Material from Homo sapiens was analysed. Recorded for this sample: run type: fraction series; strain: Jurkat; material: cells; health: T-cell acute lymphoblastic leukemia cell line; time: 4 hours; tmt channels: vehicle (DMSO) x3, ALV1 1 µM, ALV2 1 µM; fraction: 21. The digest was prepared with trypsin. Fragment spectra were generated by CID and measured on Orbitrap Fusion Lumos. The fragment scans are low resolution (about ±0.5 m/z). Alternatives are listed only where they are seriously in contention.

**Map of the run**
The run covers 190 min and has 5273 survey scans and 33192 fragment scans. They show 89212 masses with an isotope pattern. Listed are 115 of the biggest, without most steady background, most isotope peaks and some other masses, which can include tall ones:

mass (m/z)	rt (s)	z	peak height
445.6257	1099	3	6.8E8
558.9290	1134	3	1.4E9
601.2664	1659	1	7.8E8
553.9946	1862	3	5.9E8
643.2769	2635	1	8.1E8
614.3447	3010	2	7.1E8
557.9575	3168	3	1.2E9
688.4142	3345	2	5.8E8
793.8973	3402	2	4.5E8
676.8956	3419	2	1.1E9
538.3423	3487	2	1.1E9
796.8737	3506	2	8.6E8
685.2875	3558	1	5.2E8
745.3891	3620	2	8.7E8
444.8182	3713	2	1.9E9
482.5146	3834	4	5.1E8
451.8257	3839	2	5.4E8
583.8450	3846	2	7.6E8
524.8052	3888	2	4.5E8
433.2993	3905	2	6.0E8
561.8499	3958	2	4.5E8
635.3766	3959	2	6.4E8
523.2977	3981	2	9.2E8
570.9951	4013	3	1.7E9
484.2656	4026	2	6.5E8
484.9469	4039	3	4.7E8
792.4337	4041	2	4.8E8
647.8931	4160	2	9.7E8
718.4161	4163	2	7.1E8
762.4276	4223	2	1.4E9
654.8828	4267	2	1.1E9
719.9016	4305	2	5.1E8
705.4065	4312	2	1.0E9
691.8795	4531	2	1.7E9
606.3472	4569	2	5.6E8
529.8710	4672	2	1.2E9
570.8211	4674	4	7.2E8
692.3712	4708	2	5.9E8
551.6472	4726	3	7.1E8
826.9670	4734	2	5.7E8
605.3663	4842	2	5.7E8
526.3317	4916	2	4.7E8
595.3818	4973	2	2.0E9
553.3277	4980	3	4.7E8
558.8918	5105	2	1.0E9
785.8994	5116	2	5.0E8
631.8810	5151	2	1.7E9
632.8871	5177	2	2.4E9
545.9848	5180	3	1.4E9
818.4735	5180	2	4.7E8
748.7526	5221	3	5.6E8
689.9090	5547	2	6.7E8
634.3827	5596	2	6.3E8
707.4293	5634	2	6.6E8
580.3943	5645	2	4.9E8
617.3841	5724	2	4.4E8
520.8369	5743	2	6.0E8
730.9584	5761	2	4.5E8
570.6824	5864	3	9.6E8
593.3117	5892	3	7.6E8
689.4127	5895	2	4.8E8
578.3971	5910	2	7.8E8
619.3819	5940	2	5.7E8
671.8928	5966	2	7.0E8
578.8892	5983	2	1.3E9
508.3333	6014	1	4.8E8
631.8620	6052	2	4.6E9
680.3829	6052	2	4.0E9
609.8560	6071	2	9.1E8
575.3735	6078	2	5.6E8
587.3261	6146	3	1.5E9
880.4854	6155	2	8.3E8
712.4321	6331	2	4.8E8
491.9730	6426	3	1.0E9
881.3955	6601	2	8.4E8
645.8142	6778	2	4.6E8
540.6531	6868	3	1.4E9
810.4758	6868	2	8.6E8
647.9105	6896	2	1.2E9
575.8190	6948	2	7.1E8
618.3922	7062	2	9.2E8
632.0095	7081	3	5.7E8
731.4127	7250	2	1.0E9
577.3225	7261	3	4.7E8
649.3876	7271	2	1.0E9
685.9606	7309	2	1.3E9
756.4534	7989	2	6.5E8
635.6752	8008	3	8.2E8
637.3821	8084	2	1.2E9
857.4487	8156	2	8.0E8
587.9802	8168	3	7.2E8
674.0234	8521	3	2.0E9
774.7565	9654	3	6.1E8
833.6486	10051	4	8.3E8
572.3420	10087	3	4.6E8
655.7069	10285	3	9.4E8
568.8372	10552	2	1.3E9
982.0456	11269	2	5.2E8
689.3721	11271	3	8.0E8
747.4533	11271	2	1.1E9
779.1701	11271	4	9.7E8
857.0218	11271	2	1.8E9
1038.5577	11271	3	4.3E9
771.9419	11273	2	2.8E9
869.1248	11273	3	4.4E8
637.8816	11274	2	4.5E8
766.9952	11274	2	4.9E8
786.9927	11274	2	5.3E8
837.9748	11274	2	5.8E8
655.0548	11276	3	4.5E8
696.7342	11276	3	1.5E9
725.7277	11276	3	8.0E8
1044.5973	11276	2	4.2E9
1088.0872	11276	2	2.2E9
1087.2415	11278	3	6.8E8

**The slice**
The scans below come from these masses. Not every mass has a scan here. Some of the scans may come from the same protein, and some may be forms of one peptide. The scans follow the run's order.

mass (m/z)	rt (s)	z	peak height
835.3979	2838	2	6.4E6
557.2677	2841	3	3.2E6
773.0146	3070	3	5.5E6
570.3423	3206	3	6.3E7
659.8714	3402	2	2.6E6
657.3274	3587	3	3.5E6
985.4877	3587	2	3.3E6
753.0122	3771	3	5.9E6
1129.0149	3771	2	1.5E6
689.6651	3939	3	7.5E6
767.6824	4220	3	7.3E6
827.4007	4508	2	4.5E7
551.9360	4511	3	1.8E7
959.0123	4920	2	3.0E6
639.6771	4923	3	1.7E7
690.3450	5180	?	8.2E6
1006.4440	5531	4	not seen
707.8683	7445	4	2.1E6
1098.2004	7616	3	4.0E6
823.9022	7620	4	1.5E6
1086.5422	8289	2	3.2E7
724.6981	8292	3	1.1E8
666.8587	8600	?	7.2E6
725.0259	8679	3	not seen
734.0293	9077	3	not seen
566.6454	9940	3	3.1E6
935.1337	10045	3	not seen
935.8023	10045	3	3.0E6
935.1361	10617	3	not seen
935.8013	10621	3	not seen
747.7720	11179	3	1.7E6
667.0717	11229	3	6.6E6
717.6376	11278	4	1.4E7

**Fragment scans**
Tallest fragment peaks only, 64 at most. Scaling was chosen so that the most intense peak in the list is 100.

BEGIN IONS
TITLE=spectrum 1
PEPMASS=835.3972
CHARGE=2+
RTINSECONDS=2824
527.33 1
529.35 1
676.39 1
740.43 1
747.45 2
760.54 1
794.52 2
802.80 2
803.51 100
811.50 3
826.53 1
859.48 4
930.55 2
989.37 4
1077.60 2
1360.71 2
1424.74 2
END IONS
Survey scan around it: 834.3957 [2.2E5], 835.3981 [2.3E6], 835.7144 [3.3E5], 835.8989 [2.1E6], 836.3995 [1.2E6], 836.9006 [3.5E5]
Fragment annotation:
- y7+, 859.48
- y8+ +A, 930.55
- y9+ +F, 1077.60
- b4+, 740.43
- b5+ +A, 811.50
- b10+, 1424.74
Proposed peptides:
1) (tmt)-SM(ox)EFAPC(cam)QVEAR 0.90
Source protein: Nuclear pore membrane glycoprotein 210 (NUP210, Q8TEM1)

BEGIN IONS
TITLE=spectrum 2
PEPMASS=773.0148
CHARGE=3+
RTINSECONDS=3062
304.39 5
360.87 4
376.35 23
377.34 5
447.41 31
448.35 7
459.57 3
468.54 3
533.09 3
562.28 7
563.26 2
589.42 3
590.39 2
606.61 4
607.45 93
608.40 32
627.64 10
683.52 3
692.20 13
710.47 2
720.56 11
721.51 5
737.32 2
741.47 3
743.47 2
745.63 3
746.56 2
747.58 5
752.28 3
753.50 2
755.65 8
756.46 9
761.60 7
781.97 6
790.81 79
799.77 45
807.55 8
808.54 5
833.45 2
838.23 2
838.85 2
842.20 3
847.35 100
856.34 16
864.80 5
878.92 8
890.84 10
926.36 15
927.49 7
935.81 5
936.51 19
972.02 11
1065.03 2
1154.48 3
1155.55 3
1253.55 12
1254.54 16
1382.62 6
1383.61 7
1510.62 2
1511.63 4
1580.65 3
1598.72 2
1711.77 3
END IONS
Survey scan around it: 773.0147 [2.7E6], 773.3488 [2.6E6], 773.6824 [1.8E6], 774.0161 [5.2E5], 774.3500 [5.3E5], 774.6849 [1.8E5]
Fragment annotation:
- y1+ +K(tmt), 376.35
- y2+ +A, 447.41
- y3+ +C(cam), 607.45
- y3++, 304.39
- y4+ +L, 720.56
- y4++, 360.87
- y5+ +S, 807.55
- y6++ +Q, 468.54
- y7++ +E, 533.09
- y13++, 878.92
- b4+, 562.28
- b9+, 1154.48
- b10+ +V, 1253.55
- b10++, 627.64
- b11+ +E, 1382.62
- b11++, 692.20
- b12+ +Q, 1510.62
- b12++, 755.65
- b13++ +S, 799.77
- b14++ +L, 856.34
- y3-H2O+, 589.42
- b13-NH3+, 1580.65
- y1+ 13C, 377.34
- y2+ 13C, 448.35
- b4+ 13C, 563.26
- y3+ 13C, 608.40
- y4+ 13C, 721.51
- y5+ 13C, 808.54
Proposed peptides:
1) (ac)-M(ox)ENEPDHENVEQSLC(cam)AK(tmt) 0.99
Source protein: Vacuolar protein sorting-associated protein 8 homolog (VPS8, Q8N3P4)

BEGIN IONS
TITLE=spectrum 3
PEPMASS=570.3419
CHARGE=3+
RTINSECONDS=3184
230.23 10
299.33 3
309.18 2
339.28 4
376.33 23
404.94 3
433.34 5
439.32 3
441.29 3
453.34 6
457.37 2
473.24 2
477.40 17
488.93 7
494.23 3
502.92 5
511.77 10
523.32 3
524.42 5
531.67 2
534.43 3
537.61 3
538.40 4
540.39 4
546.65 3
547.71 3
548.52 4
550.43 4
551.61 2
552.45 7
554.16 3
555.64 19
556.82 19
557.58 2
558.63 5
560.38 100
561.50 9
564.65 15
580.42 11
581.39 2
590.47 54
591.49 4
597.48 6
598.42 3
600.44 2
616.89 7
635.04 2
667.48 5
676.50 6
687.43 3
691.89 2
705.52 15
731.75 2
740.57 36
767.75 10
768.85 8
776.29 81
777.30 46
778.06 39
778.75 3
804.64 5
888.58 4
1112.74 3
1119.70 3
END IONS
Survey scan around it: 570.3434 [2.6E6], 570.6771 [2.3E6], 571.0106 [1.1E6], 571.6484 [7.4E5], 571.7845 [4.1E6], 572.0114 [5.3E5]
Fragment annotation:
- y1+ +K(tmt), 376.33
- y2+ +T, 477.40
- y3+ +L, 590.47
- y4+ +D, 705.52
- y5+ +V, 804.64
- y8+ +PPN, 1112.74
- y9++ +R, 635.04
- y10++ +N, 691.89
- b2+ +(tmt)-PN, 441.29
- b3+ +R, 597.48
- b6++ +PPN, 453.34
- b7++ +V, 502.92
- b8+ +D, 1119.70
- b8++, 560.38
- b9++ +L, 616.89
- b10++ +T, 667.48
- b3-NH3+, 580.42
- b4-H2O+, 676.50
- b6-NH3+, 888.58
- parent-H2O+++, 564.65
- b3-NH3+ 13C, 581.39
- y3+ 13C, 591.49
Proposed peptides:
1) (tmt)-PNRPPNVDLTK(tmt) 0.99
Source protein: FYN-binding protein 1 (FYB1, O15117)

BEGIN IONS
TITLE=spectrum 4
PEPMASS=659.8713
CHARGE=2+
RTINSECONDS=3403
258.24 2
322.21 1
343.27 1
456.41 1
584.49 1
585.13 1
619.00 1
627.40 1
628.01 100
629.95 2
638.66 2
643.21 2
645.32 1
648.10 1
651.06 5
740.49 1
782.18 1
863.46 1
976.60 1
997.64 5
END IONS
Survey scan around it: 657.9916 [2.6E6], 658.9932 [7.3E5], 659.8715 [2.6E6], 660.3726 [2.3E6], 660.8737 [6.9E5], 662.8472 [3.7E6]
Fragment annotation:
- y2+ +M(ox)R, 322.21
- b2+ +(tmt)-LL, 456.41
- b3+ +Q, 584.49
- b5+ +GV, 740.49
- b7+ +QE, 997.64
- parent-H2O++, 651.06
Proposed peptides:
1) (tmt)-LLQGVQEM(ox)R 0.90
Source protein: Pleckstrin homology-like domain family B member 3 (PHLDB3, Q6NSJ2)

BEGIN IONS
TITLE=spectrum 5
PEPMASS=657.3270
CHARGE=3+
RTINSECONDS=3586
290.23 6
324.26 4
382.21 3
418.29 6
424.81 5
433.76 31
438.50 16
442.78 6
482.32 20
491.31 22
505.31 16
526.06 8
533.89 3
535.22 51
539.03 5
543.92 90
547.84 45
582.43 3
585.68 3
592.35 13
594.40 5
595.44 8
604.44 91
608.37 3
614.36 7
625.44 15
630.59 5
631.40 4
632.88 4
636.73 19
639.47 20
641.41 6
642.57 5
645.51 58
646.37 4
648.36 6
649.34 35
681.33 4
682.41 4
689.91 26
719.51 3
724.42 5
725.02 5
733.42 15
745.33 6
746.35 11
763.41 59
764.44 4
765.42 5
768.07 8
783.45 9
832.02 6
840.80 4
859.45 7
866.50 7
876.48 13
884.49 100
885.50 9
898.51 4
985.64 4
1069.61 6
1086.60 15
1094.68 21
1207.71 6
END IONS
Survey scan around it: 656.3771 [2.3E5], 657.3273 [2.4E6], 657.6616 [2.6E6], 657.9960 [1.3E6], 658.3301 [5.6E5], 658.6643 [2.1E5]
Fragment annotation:
- y2+ +DR, 290.23
- y3+ +Q, 418.29
- y4+ +S, 505.31
- y5+ +S, 592.35
- y6+ +G, 649.34
- y7+ +N, 763.41
- y7++, 382.21
- y8+ +L, 876.48
- y10+ +PL, 1086.60
- y10++, 543.92
- y11++ +T, 594.40
- b5+, 783.45
- b6+ +T, 884.49
- b7++ +P, 491.31
- b8+ +L, 1094.68
- b8++, 547.84
- b9+ +L, 1207.71
- b9++, 604.44
- b11++ +NG, 689.91
- b12++ +S, 733.42
- b15++ +SQD, 898.51
- y8-NH3+, 859.45
- y10-NH3+, 1069.61
- b5-H2O+, 765.42
- b6-H2O+, 866.50
- b9-H2O++, 595.44
- b12-H2O++, 724.42
- b13-H2O++, 768.07
- b14-H2O++, 832.02
- y7-NH3+ or y14++, 746.35
- y7+ 13C, 764.44
- b6+ 13C, 885.50
Proposed peptides:
1) (tmt)-YSSDTTPLLNGSSQDR 0.99
Source protein: Golgi SNAP receptor complex member 1 (GOSR1, O95249)

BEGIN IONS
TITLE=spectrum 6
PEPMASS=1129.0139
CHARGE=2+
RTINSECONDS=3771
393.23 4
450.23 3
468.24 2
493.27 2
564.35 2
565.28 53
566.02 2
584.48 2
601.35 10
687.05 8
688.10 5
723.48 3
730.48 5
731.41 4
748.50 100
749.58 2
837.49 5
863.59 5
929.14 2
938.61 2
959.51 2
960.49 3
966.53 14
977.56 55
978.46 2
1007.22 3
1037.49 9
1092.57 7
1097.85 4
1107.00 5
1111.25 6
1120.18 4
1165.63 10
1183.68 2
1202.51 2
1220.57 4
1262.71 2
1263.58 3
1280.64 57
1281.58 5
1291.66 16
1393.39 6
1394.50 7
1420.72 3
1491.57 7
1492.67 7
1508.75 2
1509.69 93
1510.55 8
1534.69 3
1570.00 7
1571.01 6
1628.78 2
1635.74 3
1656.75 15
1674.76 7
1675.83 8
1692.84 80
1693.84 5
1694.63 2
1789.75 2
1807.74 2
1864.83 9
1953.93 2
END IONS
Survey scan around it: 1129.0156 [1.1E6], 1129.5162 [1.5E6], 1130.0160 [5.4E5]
Fragment annotation:
- y5+, 601.35
- y6+ +F, 748.50
- y7+ +D, 863.59
- y8+ +N, 977.56
- y9+ +D, 1092.57
- y10+ +Q, 1220.57
- y11+ +A, 1291.66
- y12+ +E, 1420.72
- y13+ +N, 1534.69
- y14+ +T, 1635.74
- y15+ +G, 1692.84
- y17+ +GD, 1864.83
- b1+ +(tmt)-Y, 393.23
- b2+ +G, 450.23
- b3+ +D, 565.28
- b5+ +GT, 723.48
- b6+ +N, 837.49
- b7+ +E, 966.53
- b8+ +A, 1037.49
- b9+ +Q, 1165.63
- b10+ +D, 1280.64
- b12+ +ND, 1509.69
- b13+ +F, 1656.75
- b16+ +PTV, 1953.93
- y6-H2O+, 730.48
- y8-H2O+, 959.51
- y8-NH3+, 960.49
- y15-H2O+, 1674.76
- y16-H2O+, 1789.75
- b10-H2O+, 1262.71
- b10-NH3+, 1263.58
- b12-NH3+, 1492.67
- a7+, 938.61
- a13+, 1628.78
- parent-H2O++, 1120.18
- y6+ 13C, 749.58
- y8+ 13C, 978.46
- b10+ 13C, 1281.58
- b12+ 13C, 1510.55
- y15+ 13C, 1693.84
Proposed peptides:
1) (tmt)-YGDGTNEAQDNDFPTVER 0.99
Source protein: Up-regulator of cell proliferation (URGCP, Q8TCY9)

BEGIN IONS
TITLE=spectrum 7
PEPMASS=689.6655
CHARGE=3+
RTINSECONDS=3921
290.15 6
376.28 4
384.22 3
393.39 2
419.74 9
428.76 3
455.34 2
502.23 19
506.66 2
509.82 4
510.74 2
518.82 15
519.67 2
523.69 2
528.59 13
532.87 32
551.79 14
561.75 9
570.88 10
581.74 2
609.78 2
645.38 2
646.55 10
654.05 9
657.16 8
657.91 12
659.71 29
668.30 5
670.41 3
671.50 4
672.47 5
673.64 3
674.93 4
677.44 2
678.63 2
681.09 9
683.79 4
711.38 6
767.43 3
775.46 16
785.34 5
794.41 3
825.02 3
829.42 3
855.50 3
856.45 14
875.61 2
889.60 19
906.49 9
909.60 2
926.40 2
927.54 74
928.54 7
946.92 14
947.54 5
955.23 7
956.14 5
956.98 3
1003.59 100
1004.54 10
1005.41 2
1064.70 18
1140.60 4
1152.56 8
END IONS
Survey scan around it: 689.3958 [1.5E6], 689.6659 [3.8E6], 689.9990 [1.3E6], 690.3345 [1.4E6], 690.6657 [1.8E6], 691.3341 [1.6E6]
Fragment annotation:
- y2+ +DR, 290.15
- y5+ +QVE, 646.55
- y6+ +E, 775.46
- y7+ +M, 906.49
- y8+ +P, 1003.59
- y8++, 502.23
- y9+ +H, 1140.60
- y9++, 570.88
- y14++, 794.41
- b1+ +(tmt)-Y, 393.39
- b6+, 856.45
- b7+ +A, 927.54
- b8+ +H, 1064.70
- b8++, 532.87
- b11++ +PME, 711.38
- b13++ +QV, 825.02
- b14++ +E, 889.60
- b15++ +D, 946.92
- y9-H2O++, 561.75
- b7+ 13C, 928.54
- y8+ 13C, 1004.54
Proposed peptides:
1) (tmt)-YSFGTAAHPMEQVEDR 0.99
Source protein: Ubiquitin carboxyl-terminal hydrolase 32 (USP32, Q8NFA0)

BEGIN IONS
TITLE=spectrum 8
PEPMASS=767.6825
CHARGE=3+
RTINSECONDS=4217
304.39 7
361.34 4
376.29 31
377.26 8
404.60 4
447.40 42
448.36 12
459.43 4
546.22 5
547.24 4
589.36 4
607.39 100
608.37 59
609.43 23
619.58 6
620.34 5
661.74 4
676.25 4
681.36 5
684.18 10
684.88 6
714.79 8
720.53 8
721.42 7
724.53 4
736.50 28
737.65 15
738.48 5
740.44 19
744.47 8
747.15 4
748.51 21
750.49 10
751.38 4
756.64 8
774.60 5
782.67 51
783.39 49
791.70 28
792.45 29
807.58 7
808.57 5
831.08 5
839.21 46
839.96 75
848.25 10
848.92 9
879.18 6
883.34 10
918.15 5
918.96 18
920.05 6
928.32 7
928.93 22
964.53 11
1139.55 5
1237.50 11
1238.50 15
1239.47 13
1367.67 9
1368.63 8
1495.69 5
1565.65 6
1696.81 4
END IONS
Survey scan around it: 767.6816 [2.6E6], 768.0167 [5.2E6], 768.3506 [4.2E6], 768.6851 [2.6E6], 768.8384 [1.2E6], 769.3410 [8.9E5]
Relative to scan 2, this peptide measures about 16.00 Da lighter. Recurring here: that scan's y1+, y2+, y3+, y3++, y4+ and y5+. Moved by the same mass, divided by the ion's charge: that scan's b4+ to 546.22, b10+ to 1237.50, b10++ to 619.58, b11++ to 684.18, b13++ to 791.70.
Fragment annotation:
- y1+ +K(tmt), 376.29
- y2+ +A, 447.40
- y3+ +C(cam), 607.39
- y3++, 304.39
- y4+ +L, 720.53
- y5+ +S, 807.58
- b4+, 546.22
- b10+, 1237.50
- b10++, 619.58
- b11++ +E, 684.18
- b13++ +QS, 791.70
- b14++ +L, 848.25
- y3-H2O+, 589.36
- b6-H2O+, 740.44
- b13-H2O++, 782.67
- b14-H2O++, 839.21
- b15-H2O++, 918.96
- y1+ 13C, 377.26
Proposed peptides:
1) (ac)-MENEPDHENVEQSLC(cam)AK(tmt) 0.99
Source protein: Vacuolar protein sorting-associated protein 8 homolog (VPS8, Q8N3P4)

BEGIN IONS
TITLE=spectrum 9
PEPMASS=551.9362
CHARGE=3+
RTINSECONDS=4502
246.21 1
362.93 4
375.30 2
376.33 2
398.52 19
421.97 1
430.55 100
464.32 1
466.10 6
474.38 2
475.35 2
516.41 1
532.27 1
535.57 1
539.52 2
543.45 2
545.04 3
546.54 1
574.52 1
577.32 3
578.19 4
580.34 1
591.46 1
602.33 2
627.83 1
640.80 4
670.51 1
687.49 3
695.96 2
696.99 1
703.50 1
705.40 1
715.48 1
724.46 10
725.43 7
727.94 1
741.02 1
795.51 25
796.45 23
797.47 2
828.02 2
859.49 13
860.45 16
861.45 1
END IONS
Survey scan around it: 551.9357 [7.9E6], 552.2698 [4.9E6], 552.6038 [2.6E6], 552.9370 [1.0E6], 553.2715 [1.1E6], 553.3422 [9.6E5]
Against scan 1, this peptide measures about 15.99 Da lighter. Recurring here: that scan's y7+. Moved by the same mass: scan 1's b4+ to 724.46, b5+ to 795.51.
Fragment annotation:
- y3+ +EAR, 375.30
- y7+, 859.49
- y7++, 430.55
- y8++ +A, 466.10
- b3+ +(tmt)-SME, 577.32
- b4+ +F, 724.46
- b5+ +A, 795.51
- b5++, 398.52
Proposed peptides:
1) (tmt)-SMEFAPC(cam)QVEAR 0.99
Source protein: Nuclear pore membrane glycoprotein 210 (NUP210, Q8TEM1)

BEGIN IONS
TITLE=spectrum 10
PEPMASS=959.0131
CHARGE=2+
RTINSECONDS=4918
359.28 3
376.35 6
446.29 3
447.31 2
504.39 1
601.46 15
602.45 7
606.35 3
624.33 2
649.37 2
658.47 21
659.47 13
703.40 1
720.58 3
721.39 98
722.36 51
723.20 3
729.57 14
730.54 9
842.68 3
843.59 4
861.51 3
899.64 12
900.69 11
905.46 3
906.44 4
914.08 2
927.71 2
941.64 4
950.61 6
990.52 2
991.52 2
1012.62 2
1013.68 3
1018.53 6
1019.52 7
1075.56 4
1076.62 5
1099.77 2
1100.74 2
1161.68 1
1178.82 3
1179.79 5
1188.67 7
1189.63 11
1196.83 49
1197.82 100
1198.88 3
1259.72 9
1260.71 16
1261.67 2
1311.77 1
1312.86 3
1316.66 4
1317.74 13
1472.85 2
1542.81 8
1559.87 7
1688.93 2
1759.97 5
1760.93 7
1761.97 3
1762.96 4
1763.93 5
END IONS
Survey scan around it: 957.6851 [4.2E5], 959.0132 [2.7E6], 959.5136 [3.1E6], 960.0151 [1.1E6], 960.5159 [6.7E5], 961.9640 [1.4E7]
Fragment annotation:
- y1+ +K(tmt), 376.35
- y3+ +GA, 504.39
- y4+ +P, 601.46
- y5+ +G, 658.47
- y6+ +A, 729.57
- y7+ +L, 842.68
- y8+ +G, 899.64
- y9+ +L, 1012.62
- y10+ +S, 1099.77
- y11+ +P, 1196.83
- b1+ +(tmt)-E, 359.28
- b2+ +S, 446.29
- b3+ +C(cam), 606.35
- b4+ +D, 721.39
- b6+ +PS, 905.46
- b7+ +L, 1018.53
- b8+ +G, 1075.56
- b9+ +L, 1188.67
- b10+ +A, 1259.72
- b11+ +G, 1316.66
- y11-H2O+, 1178.82
- y11-NH3+, 1179.79
- b4-H2O+, 703.40
- a7+, 990.52
- y4+ 13C, 602.45
- b4+ 13C, 722.36
Proposed peptides:
1) (tmt)-ESC(cam)DPSLGLAGPGAK(tmt) 0.99
Source protein: Transforming acidic coiled-coil-containing protein 1 (TACC1, O75410)

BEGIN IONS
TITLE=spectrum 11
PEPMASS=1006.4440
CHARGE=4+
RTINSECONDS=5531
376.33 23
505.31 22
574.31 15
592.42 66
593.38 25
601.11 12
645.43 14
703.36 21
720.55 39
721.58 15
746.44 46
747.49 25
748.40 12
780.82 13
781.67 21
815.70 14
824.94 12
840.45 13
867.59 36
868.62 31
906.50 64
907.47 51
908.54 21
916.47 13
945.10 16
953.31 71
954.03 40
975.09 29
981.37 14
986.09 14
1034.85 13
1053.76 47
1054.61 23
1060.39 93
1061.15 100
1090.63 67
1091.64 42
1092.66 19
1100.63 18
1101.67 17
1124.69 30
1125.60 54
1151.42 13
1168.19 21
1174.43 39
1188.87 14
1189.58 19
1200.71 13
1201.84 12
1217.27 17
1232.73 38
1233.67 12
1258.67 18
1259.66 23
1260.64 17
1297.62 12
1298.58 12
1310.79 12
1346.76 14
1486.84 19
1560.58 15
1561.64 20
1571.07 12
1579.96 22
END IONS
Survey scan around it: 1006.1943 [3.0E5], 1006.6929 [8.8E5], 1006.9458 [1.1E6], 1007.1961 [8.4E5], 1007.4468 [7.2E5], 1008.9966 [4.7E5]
Fragment annotation:
- y1+ +K(tmt), 376.33
- y2+ +E, 505.31
- y3+ +S, 592.42
- y4+ +Q, 720.55
- y5+ +F, 867.59
- y7+ +GE, 1053.76
- y8+ +F, 1200.71
- y8++, 601.11
- y16++, 1060.39
- y17++ +E, 1124.69
- y18++ +Q, 1188.87
- b3+ +(tmt)-SQE, 574.31
- b4+ +A, 645.43
- b5+ +T, 746.44
- b6+ +C(cam), 906.50
- b8+ +PS, 1090.63
- b10+ +PA, 1258.67
- b17++, 953.31
- y3+ 13C, 593.38
- y4+ 13C, 721.58
- b5+ 13C, 747.49
- y7+ 13C, 1054.61
- b8+ 13C, 1091.64
Proposed peptides:
1) (tmt)-SQEATC(cam)PSPASSGASQETPNEC(cam)SDDFGEFQSEK(tmt) 0.99
Source protein: Synergin gamma (SYNRG, Q9UMZ2)

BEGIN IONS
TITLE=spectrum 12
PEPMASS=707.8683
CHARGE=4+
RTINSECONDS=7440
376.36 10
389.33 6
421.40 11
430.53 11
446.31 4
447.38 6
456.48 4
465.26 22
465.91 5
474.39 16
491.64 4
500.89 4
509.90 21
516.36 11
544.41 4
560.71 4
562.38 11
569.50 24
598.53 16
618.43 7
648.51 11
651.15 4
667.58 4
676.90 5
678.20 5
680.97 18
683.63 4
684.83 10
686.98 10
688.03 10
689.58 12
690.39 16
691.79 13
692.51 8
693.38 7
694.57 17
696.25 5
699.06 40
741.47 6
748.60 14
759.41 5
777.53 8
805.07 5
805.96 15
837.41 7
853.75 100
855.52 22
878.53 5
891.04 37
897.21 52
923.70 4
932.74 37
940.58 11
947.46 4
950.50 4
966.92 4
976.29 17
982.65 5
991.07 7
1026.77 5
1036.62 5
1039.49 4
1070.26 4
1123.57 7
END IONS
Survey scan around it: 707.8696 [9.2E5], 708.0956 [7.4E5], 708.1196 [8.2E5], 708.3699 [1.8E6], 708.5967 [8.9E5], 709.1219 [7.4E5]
Fragment annotation:
- y11++, 648.51
- y12++ +S, 691.79
- y13++ +L, 748.60
- y14++ +L, 805.07
- y15++ +P, 853.75
- y15+++, 569.50
- y16++ +S, 897.21
- y16+++, 598.53
- y17++ +A, 932.74
- y18++ +S, 976.29
- y19++ +T, 1026.77
- y19+++, 684.83
- y20++ +S, 1070.26
- b2+ +(tmt)-ES, 446.31
- b4+ +PF, 690.39
- b5+ +S, 777.53
- b6+ +T, 878.53
- b9+ +SAS, 1123.57
- b9++, 562.38
- b5-H2O+, 759.41
- b7-H2O+, 947.46
Proposed peptides:
1) (tmt)-ESPFSTSASPLLSGSQHFDVPPRR 0.90
Source protein: Exportin-1 (XPO1, O14980)

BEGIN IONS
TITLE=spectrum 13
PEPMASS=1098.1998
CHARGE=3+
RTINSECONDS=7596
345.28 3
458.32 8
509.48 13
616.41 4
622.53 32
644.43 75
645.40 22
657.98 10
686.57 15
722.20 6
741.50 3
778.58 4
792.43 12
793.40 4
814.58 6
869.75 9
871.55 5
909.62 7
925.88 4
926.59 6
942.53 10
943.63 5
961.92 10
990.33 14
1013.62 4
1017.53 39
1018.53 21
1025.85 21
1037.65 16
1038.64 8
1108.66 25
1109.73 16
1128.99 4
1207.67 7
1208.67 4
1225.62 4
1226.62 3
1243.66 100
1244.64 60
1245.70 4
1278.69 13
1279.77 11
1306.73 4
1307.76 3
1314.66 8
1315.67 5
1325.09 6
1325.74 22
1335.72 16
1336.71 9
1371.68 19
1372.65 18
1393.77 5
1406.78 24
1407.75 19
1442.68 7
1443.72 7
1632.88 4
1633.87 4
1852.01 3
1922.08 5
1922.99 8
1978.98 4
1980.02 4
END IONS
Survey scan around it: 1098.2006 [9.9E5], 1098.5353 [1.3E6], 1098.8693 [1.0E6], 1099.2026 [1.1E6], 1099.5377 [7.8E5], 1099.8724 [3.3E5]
Fragment annotation:
- y8+, 792.43
- y10+ +PQ, 1017.53
- y10++, 509.48
- y12+ +PE, 1243.66
- y12++, 622.53
- y13+ +A, 1314.66
- y13++, 657.98
- y14+ +G, 1371.68
- y14++, 686.57
- y15+ +A, 1442.68
- y15++, 722.20
- y16++ +L, 778.58
- y27++, 1325.09
- b1+ +(tmt)-D, 345.28
- b2+ +I, 458.32
- b3+ +W, 644.43
- b4+ +P, 741.50
- b6+ +PA, 909.62
- b7+ +Q, 1037.65
- b8+ +A, 1108.66
- b10+ +PT, 1306.73
- b11+ +S, 1393.77
- b14++ +SQE, 869.75
- b16+ +LA, 1922.08
- b16++, 961.92
- b17+ +G, 1978.98
- b17++, 990.33
- b18++ +A, 1025.85
- y12-H2O+, 1225.62
- a3+, 616.41
- a10+, 1278.69
- b3+ 13C, 645.40
- y8+ 13C, 793.40
- y10+ 13C, 1018.53
- b7+ 13C, 1038.64
- b8+ 13C, 1109.73
- y12+ 13C, 1244.64
- b10+ 13C, 1307.76
- y13+ 13C, 1315.67
- y14+ 13C, 1372.65
- y15+ 13C, 1443.72
- b17+ 13C, 1980.02
Proposed peptides:
1) (tmt)-DIWPPAQAPTSSQELAGAPEPQGSC(cam)AQGGR 0.99
Source protein: RNA polymerase II subunit A C-terminal domain phosphatase (CTDP1, Q9Y5B0)

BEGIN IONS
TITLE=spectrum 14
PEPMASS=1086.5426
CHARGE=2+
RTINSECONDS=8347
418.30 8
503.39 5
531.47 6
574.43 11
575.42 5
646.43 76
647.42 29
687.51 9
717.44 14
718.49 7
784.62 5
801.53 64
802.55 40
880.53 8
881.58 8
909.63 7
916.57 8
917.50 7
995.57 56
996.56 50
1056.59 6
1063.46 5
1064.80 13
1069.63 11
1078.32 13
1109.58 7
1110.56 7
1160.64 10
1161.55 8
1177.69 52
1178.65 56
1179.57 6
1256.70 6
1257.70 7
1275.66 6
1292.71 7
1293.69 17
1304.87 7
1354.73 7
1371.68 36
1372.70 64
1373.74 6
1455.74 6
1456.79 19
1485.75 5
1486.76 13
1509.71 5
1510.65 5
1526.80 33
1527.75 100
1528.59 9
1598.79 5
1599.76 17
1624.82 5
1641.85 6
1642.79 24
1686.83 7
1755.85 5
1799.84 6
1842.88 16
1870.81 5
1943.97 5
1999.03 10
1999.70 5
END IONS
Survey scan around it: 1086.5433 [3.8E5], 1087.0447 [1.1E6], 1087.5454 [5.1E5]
Fragment annotation:
- y5+, 574.43
- y6+ +I, 687.51
- y7+ +N, 801.53
- y8+ +D, 916.57
- y10+ +NF, 1177.69
- y11+ +D, 1292.71
- y12+ +Y, 1455.74
- y13+ +A, 1526.80
- y14+ +D, 1641.85
- b2+ +(tmt)-TS, 418.30
- b3+ +I, 531.47
- b4+ +D, 646.43
- b5+ +A, 717.44
- b6+ +Y, 880.53
- b7+ +D, 995.57
- b8+ +N, 1109.58
- b9+ +F, 1256.70
- b10+ +D, 1371.68
- b11+ +N, 1485.75
- b12+ +I, 1598.79
- y7-NH3+, 784.62
- y10-NH3+, 1160.64
- y11-NH3+, 1275.66
- y13-NH3+, 1509.71
- y14-NH3+, 1624.82
- b10-NH3+, 1354.73
- a3+, 503.39
- y5+ 13C, 575.42
- b4+ 13C, 647.42
- b5+ 13C, 718.49
- y7+ 13C, 802.55
- y10-NH3+ 13C, 1161.55
- y13-NH3+ 13C, 1510.65
Proposed peptides:
1) (tmt)-TSIDAYDNFDNISLAQR 0.99
Source protein: Clathrin heavy chain 1 (CLTC, Q00610)

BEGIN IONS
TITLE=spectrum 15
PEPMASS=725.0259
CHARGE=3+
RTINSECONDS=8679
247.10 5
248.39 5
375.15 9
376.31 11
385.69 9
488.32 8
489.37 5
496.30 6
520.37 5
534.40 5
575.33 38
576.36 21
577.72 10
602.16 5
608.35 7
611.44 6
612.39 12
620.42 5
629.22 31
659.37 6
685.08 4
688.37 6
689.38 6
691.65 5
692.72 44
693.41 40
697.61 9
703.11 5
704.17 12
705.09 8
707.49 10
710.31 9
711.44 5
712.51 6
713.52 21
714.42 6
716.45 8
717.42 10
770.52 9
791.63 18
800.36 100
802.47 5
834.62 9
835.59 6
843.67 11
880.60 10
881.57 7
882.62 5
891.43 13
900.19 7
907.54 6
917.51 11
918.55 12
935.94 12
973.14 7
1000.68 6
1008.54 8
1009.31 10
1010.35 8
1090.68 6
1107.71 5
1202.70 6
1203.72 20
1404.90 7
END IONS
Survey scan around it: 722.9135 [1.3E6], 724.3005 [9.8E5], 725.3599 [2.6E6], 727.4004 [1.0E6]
Fragment annotation:
- y3+ +AQ(deam)R, 375.15
- y4+ +L, 488.32
- y5+ +S, 575.33
- y6+ +I, 688.37
- y7+ +N, 802.47
- y8+ +D, 917.51
- b5+, 717.42
- b6+ +Y, 880.60
- b9++ +DNF, 629.22
- b12++ +DNI, 800.36
- b13++ +S, 843.67
- b14++ +L, 900.19
- b15++ +A, 935.94
- b13-H2O++, 834.62
- b6+ 13C, 881.57
Proposed peptides:
1) (tmt)-TSIDAYDNFDNISLAQ(deam)R 0.80
Source protein: Clathrin heavy chain 1 (CLTC, Q00610), if the peptide is right

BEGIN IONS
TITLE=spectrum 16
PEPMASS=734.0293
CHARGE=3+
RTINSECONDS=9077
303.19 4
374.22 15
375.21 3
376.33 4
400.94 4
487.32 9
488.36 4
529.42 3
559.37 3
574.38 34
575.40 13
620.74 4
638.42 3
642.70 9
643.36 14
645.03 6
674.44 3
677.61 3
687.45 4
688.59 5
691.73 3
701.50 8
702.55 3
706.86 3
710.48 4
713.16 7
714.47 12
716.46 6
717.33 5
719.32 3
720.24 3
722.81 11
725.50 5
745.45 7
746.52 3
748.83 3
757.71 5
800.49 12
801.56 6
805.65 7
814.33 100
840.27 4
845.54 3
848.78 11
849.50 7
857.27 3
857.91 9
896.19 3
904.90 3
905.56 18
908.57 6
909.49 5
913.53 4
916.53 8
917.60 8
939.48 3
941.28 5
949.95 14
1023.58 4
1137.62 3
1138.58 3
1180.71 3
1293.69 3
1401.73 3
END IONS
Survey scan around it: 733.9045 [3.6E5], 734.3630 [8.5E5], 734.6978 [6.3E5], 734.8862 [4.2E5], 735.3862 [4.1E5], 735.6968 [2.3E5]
Relative to scan 14, the neutral mass is about 28.00 Da heavier. Recurring here: scan 14's y5+, y6+ and y8+. Shifted by that mass: scan 14's b3+ to 559.37, b4+ to 674.44, b5+ to 745.45, b6+ to 908.57, b7+ to 1023.58.
Fragment annotation:
- y2+ +QR, 303.19
- y3+ +A, 374.22
- y4+ +L, 487.32
- y5+ +S, 574.38
- y6+ +I, 687.45
- y8+ +DN, 916.53
- b3+ +(tmt)-TS(fo)I, 559.37
- b4+ +D, 674.44
- b5+ +A, 745.45
- b6+ +Y, 908.57
- b7+ +D, 1023.58
- b8+ +N, 1137.62
- b9++ +F, 642.70
- b12++ +DNI, 814.33
- b15++ +SLA, 949.95
- y3+ 13C, 375.21
- y4+ 13C, 488.36
- y5+ 13C, 575.40
- b5+ 13C, 746.52
Proposed peptides:
1) (tmt)-TS(fo)IDAYDNFDNISLAQR 0.50
2) (tmt)-T(fo)SIDAYDNFDNISLAQR 0.35
Source protein: Clathrin heavy chain 1 (CLTC, Q00610)

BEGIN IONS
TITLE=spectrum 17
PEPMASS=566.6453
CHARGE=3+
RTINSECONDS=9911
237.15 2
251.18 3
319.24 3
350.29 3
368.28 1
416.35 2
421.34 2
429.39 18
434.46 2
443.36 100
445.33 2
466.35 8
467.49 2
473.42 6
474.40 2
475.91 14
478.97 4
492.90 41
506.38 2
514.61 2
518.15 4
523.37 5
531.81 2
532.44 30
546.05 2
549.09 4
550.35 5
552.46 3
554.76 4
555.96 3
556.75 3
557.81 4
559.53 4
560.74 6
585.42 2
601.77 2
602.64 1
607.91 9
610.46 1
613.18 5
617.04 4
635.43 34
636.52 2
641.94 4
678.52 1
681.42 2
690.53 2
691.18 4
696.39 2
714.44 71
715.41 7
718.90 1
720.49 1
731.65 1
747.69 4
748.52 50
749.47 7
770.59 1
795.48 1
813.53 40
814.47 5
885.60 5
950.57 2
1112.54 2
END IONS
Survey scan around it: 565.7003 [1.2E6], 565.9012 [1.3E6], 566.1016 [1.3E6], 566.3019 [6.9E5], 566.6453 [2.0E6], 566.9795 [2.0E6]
Fragment annotation:
- y3+ +GSR, 319.24
- y4+ +F, 466.35
- y6+ +FT, 714.44
- y7+ +V, 813.53
- y8+ +H, 950.57
- y8++, 475.91
- y9++ +L, 532.44
- b3+ +(tmt)-LYE, 635.43
- b4+ +L, 748.52
- b5+ +H, 885.60
- b5++, 443.36
- b6++ +V, 492.90
- b8++ +FT, 617.04
- y5-NH3+, 550.35
- y9-H2O++, 523.37
- b8-H2O++, 607.91
- parent-H2O+++, 560.74
- y4+ 13C, 467.49
- b3+ 13C, 636.52
- y6+ 13C, 715.41
- b4+ 13C, 749.47
- y7+ 13C, 814.47
Proposed peptides:
1) (tmt)-LYELHVFTFGSR 0.99
Source protein: RNA polymerase II subunit A C-terminal domain phosphatase (CTDP1, Q9Y5B0)

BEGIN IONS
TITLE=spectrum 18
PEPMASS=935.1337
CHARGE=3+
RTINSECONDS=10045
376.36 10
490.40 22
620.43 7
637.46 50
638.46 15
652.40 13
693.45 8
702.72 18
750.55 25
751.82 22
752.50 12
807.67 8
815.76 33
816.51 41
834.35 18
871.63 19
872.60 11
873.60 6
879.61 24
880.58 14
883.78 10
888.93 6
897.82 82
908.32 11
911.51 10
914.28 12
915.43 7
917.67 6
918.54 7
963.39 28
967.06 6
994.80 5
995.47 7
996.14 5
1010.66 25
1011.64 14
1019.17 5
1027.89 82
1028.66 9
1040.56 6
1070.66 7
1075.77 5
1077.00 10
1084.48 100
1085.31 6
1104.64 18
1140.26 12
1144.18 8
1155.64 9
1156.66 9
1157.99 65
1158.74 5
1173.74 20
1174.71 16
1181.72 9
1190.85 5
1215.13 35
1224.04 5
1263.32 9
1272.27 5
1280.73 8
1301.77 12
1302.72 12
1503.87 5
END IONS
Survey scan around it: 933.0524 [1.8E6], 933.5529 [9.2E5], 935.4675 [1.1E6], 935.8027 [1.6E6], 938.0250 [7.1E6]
Fragment annotation:
- y1+ +K(tmt), 376.36
- y2+ +N, 490.40
- y3+ +F, 637.46
- y4+ +L, 750.55
- y5+ +E, 879.61
- y6+ +M, 1010.66
- y7+ +Y, 1173.74
- y8+ +Q, 1301.77
- y16++, 1077.00
- b4+, 652.40
- b8+, 1040.56
- b9+ +D, 1155.64
- b11++ +TM(ox), 702.72
- b12++ +V, 751.82
- b13++ +Q, 815.76
- b14++ +Y, 897.82
- b15++ +M, 963.39
- b16++ +E, 1027.89
- b17++ +L, 1084.48
- b18++ +F, 1157.99
- b11-H2O++, 693.45
- y3+ 13C, 638.46
- y5+ 13C, 880.58
- y6+ 13C, 1011.64
- y7+ 13C, 1174.71
- y8+ 13C, 1302.72
Proposed peptides:
1) (tmt)-HDAVYGPADTM(ox)VQYMELFNK(tmt) 0.99
Source protein: Mediator of RNA polymerase II transcription subunit 20 (MED20, Q9H944)

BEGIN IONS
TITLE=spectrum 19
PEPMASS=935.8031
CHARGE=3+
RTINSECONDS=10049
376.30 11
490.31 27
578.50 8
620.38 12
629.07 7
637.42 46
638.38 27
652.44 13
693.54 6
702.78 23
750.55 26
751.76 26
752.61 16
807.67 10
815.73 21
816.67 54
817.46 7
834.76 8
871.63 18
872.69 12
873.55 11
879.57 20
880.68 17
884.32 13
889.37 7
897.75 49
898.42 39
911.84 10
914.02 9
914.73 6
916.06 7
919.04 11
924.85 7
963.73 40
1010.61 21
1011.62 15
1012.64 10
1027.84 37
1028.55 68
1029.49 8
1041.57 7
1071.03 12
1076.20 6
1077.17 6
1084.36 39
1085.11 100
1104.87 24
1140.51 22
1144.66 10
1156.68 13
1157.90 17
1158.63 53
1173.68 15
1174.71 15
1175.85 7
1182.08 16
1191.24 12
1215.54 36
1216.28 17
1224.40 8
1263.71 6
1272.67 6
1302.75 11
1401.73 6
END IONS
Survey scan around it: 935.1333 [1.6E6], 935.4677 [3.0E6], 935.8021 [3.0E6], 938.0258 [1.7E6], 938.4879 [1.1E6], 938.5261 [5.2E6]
Fragment annotation:
- y1+ +K(tmt), 376.30
- y2+ +N, 490.31
- y3+ +F, 637.42
- y4+ +L, 750.55
- y5+ +E, 879.57
- y6+ +M, 1010.61
- y7+ +Y, 1173.68
- y8+ +Q(deam), 1302.75
- y9+ +V, 1401.73
- y16++, 1077.17
- b4+, 652.44
- b10++, 629.07
- b11++ +M(ox), 702.78
- b13++ +VQ(deam), 816.67
- b14++ +Y, 897.75
- b15++ +M, 963.73
- b16++ +E, 1027.84
- b17++ +L, 1084.36
- b19++ +FN, 1215.54
- y7-NH3+, 1156.68
- b11-H2O++, 693.54
- b13-H2O++, 807.67
- y6+ 13C, 1011.62
Proposed peptides:
1) (tmt)-HDAVYGPADTM(ox)VQ(deam)YMELFNK(tmt) picked at isotope +1 0.85
Source protein: Mediator of RNA polymerase II transcription subunit 20 (MED20, Q9H944)

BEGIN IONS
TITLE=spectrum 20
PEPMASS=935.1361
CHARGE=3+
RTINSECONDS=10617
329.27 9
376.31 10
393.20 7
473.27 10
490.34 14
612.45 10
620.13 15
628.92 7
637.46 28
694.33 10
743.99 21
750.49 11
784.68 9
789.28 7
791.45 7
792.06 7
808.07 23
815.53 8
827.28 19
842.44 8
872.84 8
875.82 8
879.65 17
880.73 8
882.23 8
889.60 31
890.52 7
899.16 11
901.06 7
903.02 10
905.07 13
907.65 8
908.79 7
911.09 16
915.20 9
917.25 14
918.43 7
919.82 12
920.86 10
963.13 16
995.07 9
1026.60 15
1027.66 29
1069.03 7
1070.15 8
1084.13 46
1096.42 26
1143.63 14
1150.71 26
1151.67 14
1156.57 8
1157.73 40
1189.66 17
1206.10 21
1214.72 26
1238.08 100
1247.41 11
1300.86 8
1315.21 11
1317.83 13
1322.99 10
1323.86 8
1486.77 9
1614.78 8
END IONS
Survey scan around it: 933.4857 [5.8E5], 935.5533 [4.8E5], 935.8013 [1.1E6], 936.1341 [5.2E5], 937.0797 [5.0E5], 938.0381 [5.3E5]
The same precursor as scan 18, but 10 min later. A modification may sit on another residue here, which would move the fragments between the two sites. The peaks in common include that scan's b16++, b17++, b18++, y1+, y2+, y3+, y4+ and y5+.
Fragment annotation:
- y1+ +K(tmt), 376.31
- y2+ +N, 490.34
- y3+ +F, 637.46
- y4+ +L, 750.49
- y5+ +E, 879.65
- y6+ +M(ox), 1026.60
- y7+ +Y, 1189.66
- y8+ +Q, 1317.83
- y15++, 995.07
- b5+, 815.53
- b10++, 628.92
- b11++ +M, 694.33
- b12+ +V, 1486.77
- b12++, 743.99
- b13+ +Q, 1614.78
- b13++, 808.07
- b14++ +Y, 889.60
- b15++ +M(ox), 963.13
- b16++ +E, 1027.66
- b17++ +L, 1084.13
- b18++ +F, 1157.73
- b19++ +N, 1214.72
- b10-H2O++, 620.13
- y5+ 13C, 880.73
Proposed peptides:
1) (tmt)-HDAVYGPADTMVQYM(ox)ELFNK(tmt) 0.99
Source protein: Mediator of RNA polymerase II transcription subunit 20 (MED20, Q9H944)

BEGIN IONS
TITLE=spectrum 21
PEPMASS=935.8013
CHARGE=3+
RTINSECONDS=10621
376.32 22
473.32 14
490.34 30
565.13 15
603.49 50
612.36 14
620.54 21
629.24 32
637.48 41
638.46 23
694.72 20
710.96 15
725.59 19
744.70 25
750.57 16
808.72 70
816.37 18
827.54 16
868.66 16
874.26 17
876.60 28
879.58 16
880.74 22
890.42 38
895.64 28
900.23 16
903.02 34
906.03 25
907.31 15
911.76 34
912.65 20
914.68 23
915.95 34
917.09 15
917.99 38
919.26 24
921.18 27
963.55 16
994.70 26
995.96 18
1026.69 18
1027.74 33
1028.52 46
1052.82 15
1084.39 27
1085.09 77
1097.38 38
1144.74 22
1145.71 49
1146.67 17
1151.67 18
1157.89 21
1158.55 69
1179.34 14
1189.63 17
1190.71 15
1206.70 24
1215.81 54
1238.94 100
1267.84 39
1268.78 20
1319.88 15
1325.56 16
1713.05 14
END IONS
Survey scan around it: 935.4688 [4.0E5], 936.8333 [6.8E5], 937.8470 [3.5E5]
Fragment annotation:
- y1+ +K(tmt), 376.32
- y2+ +N, 490.34
- y3+ +F, 637.48
- y4+ +L, 750.57
- y5+ +E, 879.58
- y6+ +M(ox), 1026.69
- y7+ +Y, 1189.63
- y13++, 917.99
- b10++, 629.24
- b11++ +M, 694.72
- b16++, 1027.74
- b17++ +L, 1084.39
- b18++ +F, 1157.89
- y2-NH3+, 473.32
- y3+ 13C, 638.46
- y7+ 13C, 1190.71
Proposed peptides:
1) (tmt)-HDAVYGPADTMVQYM(ox)ELFNK(tmt) picked at isotope +2 0.90
2) (tmt)-HDAVYGPADTMVQ(deam)YM(ox)ELFNK(tmt) picked at isotope +1 0.10
Source protein: Mediator of RNA polymerase II transcription subunit 20 (MED20, Q9H944)

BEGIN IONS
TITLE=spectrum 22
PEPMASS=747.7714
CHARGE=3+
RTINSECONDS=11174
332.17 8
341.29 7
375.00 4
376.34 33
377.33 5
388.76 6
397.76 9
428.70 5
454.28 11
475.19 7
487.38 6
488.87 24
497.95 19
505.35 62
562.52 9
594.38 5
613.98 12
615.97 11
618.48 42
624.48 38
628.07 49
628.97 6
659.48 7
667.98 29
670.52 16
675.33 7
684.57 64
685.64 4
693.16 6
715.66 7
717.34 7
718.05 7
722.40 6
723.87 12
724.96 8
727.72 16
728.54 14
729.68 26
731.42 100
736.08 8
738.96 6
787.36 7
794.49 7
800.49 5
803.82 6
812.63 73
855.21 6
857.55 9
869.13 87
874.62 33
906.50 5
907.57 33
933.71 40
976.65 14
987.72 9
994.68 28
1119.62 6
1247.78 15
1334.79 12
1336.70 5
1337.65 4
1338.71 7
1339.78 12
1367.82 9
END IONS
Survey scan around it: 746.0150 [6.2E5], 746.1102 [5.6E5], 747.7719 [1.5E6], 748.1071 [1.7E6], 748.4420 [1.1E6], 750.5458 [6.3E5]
Fragment annotation:
- y1+ +K(tmt), 376.34
- y2+ +E, 505.35
- y3+ +L, 618.48
- y5+ +QQ, 874.62
- y6+ +I, 987.72
- y8+ +PY, 1247.78
- y8++, 624.48
- y9+ +S, 1334.79
- y9++, 667.98
- b3+ +(tmt)-NLH, 594.38
- b4++ +S, 341.29
- b5+ +L, 794.49
- b5++, 397.76
- b6+ +I, 907.57
- b6++, 454.28
- b7+ +S, 994.68
- b7++, 497.95
- b9++ +PY, 628.07
- b10+ +I, 1367.82
- b10++, 684.57
- b12++ +QQ, 812.63
- b13++ +L, 869.13
- b14++ +E, 933.71
- y2-H2O+, 487.38
- y5-NH3+, 857.55
- y10-H2O++, 715.66
- b7-H2O+, 976.65
- b7-H2O++, 488.87
- y1+ 13C, 377.33
Proposed peptides:
1) (tmt)-NLHSLISPYIQQLEK(tmt) 0.99
Source protein: Importin-13 (IPO13, O94829)

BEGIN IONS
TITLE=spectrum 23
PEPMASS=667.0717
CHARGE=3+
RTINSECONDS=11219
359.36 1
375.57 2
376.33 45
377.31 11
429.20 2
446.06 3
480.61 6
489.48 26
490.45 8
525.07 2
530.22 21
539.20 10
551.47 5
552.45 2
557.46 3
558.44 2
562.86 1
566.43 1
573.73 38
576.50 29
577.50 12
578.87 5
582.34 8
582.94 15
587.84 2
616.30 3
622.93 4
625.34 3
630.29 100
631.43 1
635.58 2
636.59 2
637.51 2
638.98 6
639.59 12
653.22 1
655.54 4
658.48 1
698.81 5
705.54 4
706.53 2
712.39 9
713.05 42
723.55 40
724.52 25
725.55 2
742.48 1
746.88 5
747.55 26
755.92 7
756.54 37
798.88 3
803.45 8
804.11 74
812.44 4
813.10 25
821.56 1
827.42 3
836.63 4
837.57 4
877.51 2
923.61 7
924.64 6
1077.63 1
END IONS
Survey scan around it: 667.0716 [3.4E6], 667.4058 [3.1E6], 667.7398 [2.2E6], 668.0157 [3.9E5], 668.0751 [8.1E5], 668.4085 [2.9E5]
Fragment annotation:
- y1+ +K(tmt), 376.33
- y2+ +L, 489.48
- y3+ +S, 576.50
- y4+ +F, 723.55
- y5+ +I, 836.63
- y6+ +S, 923.61
- b3+ +(tmt)-IHA, 551.47
- b8++, 539.20
- b9++ +S, 582.34
- b10++ +I, 638.98
- b11++ +F, 712.39
- b12++ +S, 755.92
- y4-H2O+, 705.54
- y1+ 13C, 377.31
- y2+ 13C, 490.45
- b3+ 13C, 552.45
- y3+ 13C, 577.50
- y4-H2O+ 13C, 706.53
- y4+ 13C, 724.52
Proposed peptides:
1) (tmt)-IHALPESVSIFSLK(tmt) 0.99
Source protein: Cyclin-dependent kinase 17 (CDK17, Q00537)

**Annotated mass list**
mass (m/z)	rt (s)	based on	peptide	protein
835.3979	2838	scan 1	(tmt)-SM(ox)EFAPC(cam)QVEAR	NUP210
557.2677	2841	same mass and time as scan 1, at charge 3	(tmt)-SM(ox)EFAPC(cam)QVEAR	NUP210
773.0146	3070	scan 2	(ac)-M(ox)ENEPDHENVEQSLC(cam)AK(tmt)	VPS8
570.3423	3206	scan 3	(tmt)-PNRPPNVDLTK(tmt)	FYB1
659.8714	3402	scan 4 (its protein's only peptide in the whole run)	(tmt)-LLQGVQEM(ox)R	PHLDB3 (rests on one peptide)
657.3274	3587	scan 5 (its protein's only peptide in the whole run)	(tmt)-YSSDTTPLLNGSSQDR	GOSR1 (rests on one peptide)
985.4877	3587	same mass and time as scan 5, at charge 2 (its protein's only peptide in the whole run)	(tmt)-YSSDTTPLLNGSSQDR	GOSR1 (rests on one peptide)
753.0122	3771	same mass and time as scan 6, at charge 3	(tmt)-YGDGTNEAQDNDFPTVER	URGCP
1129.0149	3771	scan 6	(tmt)-YGDGTNEAQDNDFPTVER	URGCP
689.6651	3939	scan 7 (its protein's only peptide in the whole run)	(tmt)-YSFGTAAHPMEQVEDR	USP32 (rests on one peptide)
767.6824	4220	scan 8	(ac)-MENEPDHENVEQSLC(cam)AK(tmt)	VPS8
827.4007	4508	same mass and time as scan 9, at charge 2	(tmt)-SMEFAPC(cam)QVEAR	NUP210
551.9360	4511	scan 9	(tmt)-SMEFAPC(cam)QVEAR	NUP210
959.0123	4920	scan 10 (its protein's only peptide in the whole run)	(tmt)-ESC(cam)DPSLGLAGPGAK(tmt)	TACC1 (rests on one peptide)
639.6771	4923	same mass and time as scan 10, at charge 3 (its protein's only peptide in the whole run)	(tmt)-ESC(cam)DPSLGLAGPGAK(tmt)	TACC1 (rests on one peptide)
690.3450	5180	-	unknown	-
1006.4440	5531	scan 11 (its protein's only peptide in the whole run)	(tmt)-SQEATC(cam)PSPASSGASQETPNEC(cam)SDDFGEFQSEK(tmt)	SYNRG (rests on one peptide)
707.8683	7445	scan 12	(tmt)-ESPFSTSASPLLSGSQHFDVPPRR	XPO1
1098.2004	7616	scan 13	(tmt)-DIWPPAQAPTSSQELAGAPEPQGSC(cam)AQGGR	CTDP1
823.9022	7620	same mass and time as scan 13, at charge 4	(tmt)-DIWPPAQAPTSSQELAGAPEPQGSC(cam)AQGGR	CTDP1
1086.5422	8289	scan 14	(tmt)-TSIDAYDNFDNISLAQR	CLTC
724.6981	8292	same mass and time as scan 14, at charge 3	(tmt)-TSIDAYDNFDNISLAQR	CLTC
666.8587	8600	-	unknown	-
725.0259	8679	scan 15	(tmt)-TSIDAYDNFDNISLAQ(deam)R (uncertain)	CLTC, if the peptide is right
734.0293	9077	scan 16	(tmt)-TS(fo)IDAYDNFDNISLAQR (site uncertain)	CLTC
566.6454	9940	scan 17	(tmt)-LYELHVFTFGSR	CTDP1
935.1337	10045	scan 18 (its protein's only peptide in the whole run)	(tmt)-HDAVYGPADTM(ox)VQYMELFNK(tmt)	MED20 (rests on one peptide)
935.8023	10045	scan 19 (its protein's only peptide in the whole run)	(tmt)-HDAVYGPADTM(ox)VQ(deam)YMELFNK(tmt) picked at isotope +1	MED20 (rests on one peptide)
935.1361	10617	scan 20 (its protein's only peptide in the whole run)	(tmt)-HDAVYGPADTMVQYM(ox)ELFNK(tmt)	MED20 (rests on one peptide)
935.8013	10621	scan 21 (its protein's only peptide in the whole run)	(tmt)-HDAVYGPADTMVQYM(ox)ELFNK(tmt) picked at isotope +2	MED20 (rests on one peptide)
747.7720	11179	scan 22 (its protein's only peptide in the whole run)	(tmt)-NLHSLISPYIQQLEK(tmt)	IPO13 (rests on one peptide)
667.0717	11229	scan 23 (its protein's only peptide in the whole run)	(tmt)-IHALPESVSIFSLK(tmt)	CDK17 (rests on one peptide)
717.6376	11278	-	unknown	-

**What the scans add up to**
- Scans 13 and 17: 2 peptides of RNA polymerase II subunit A C-terminal domain phosphatase (CTDP1, Q9Y5B0). These scans cover residues 239-250 and 405-434 of its 961 residues.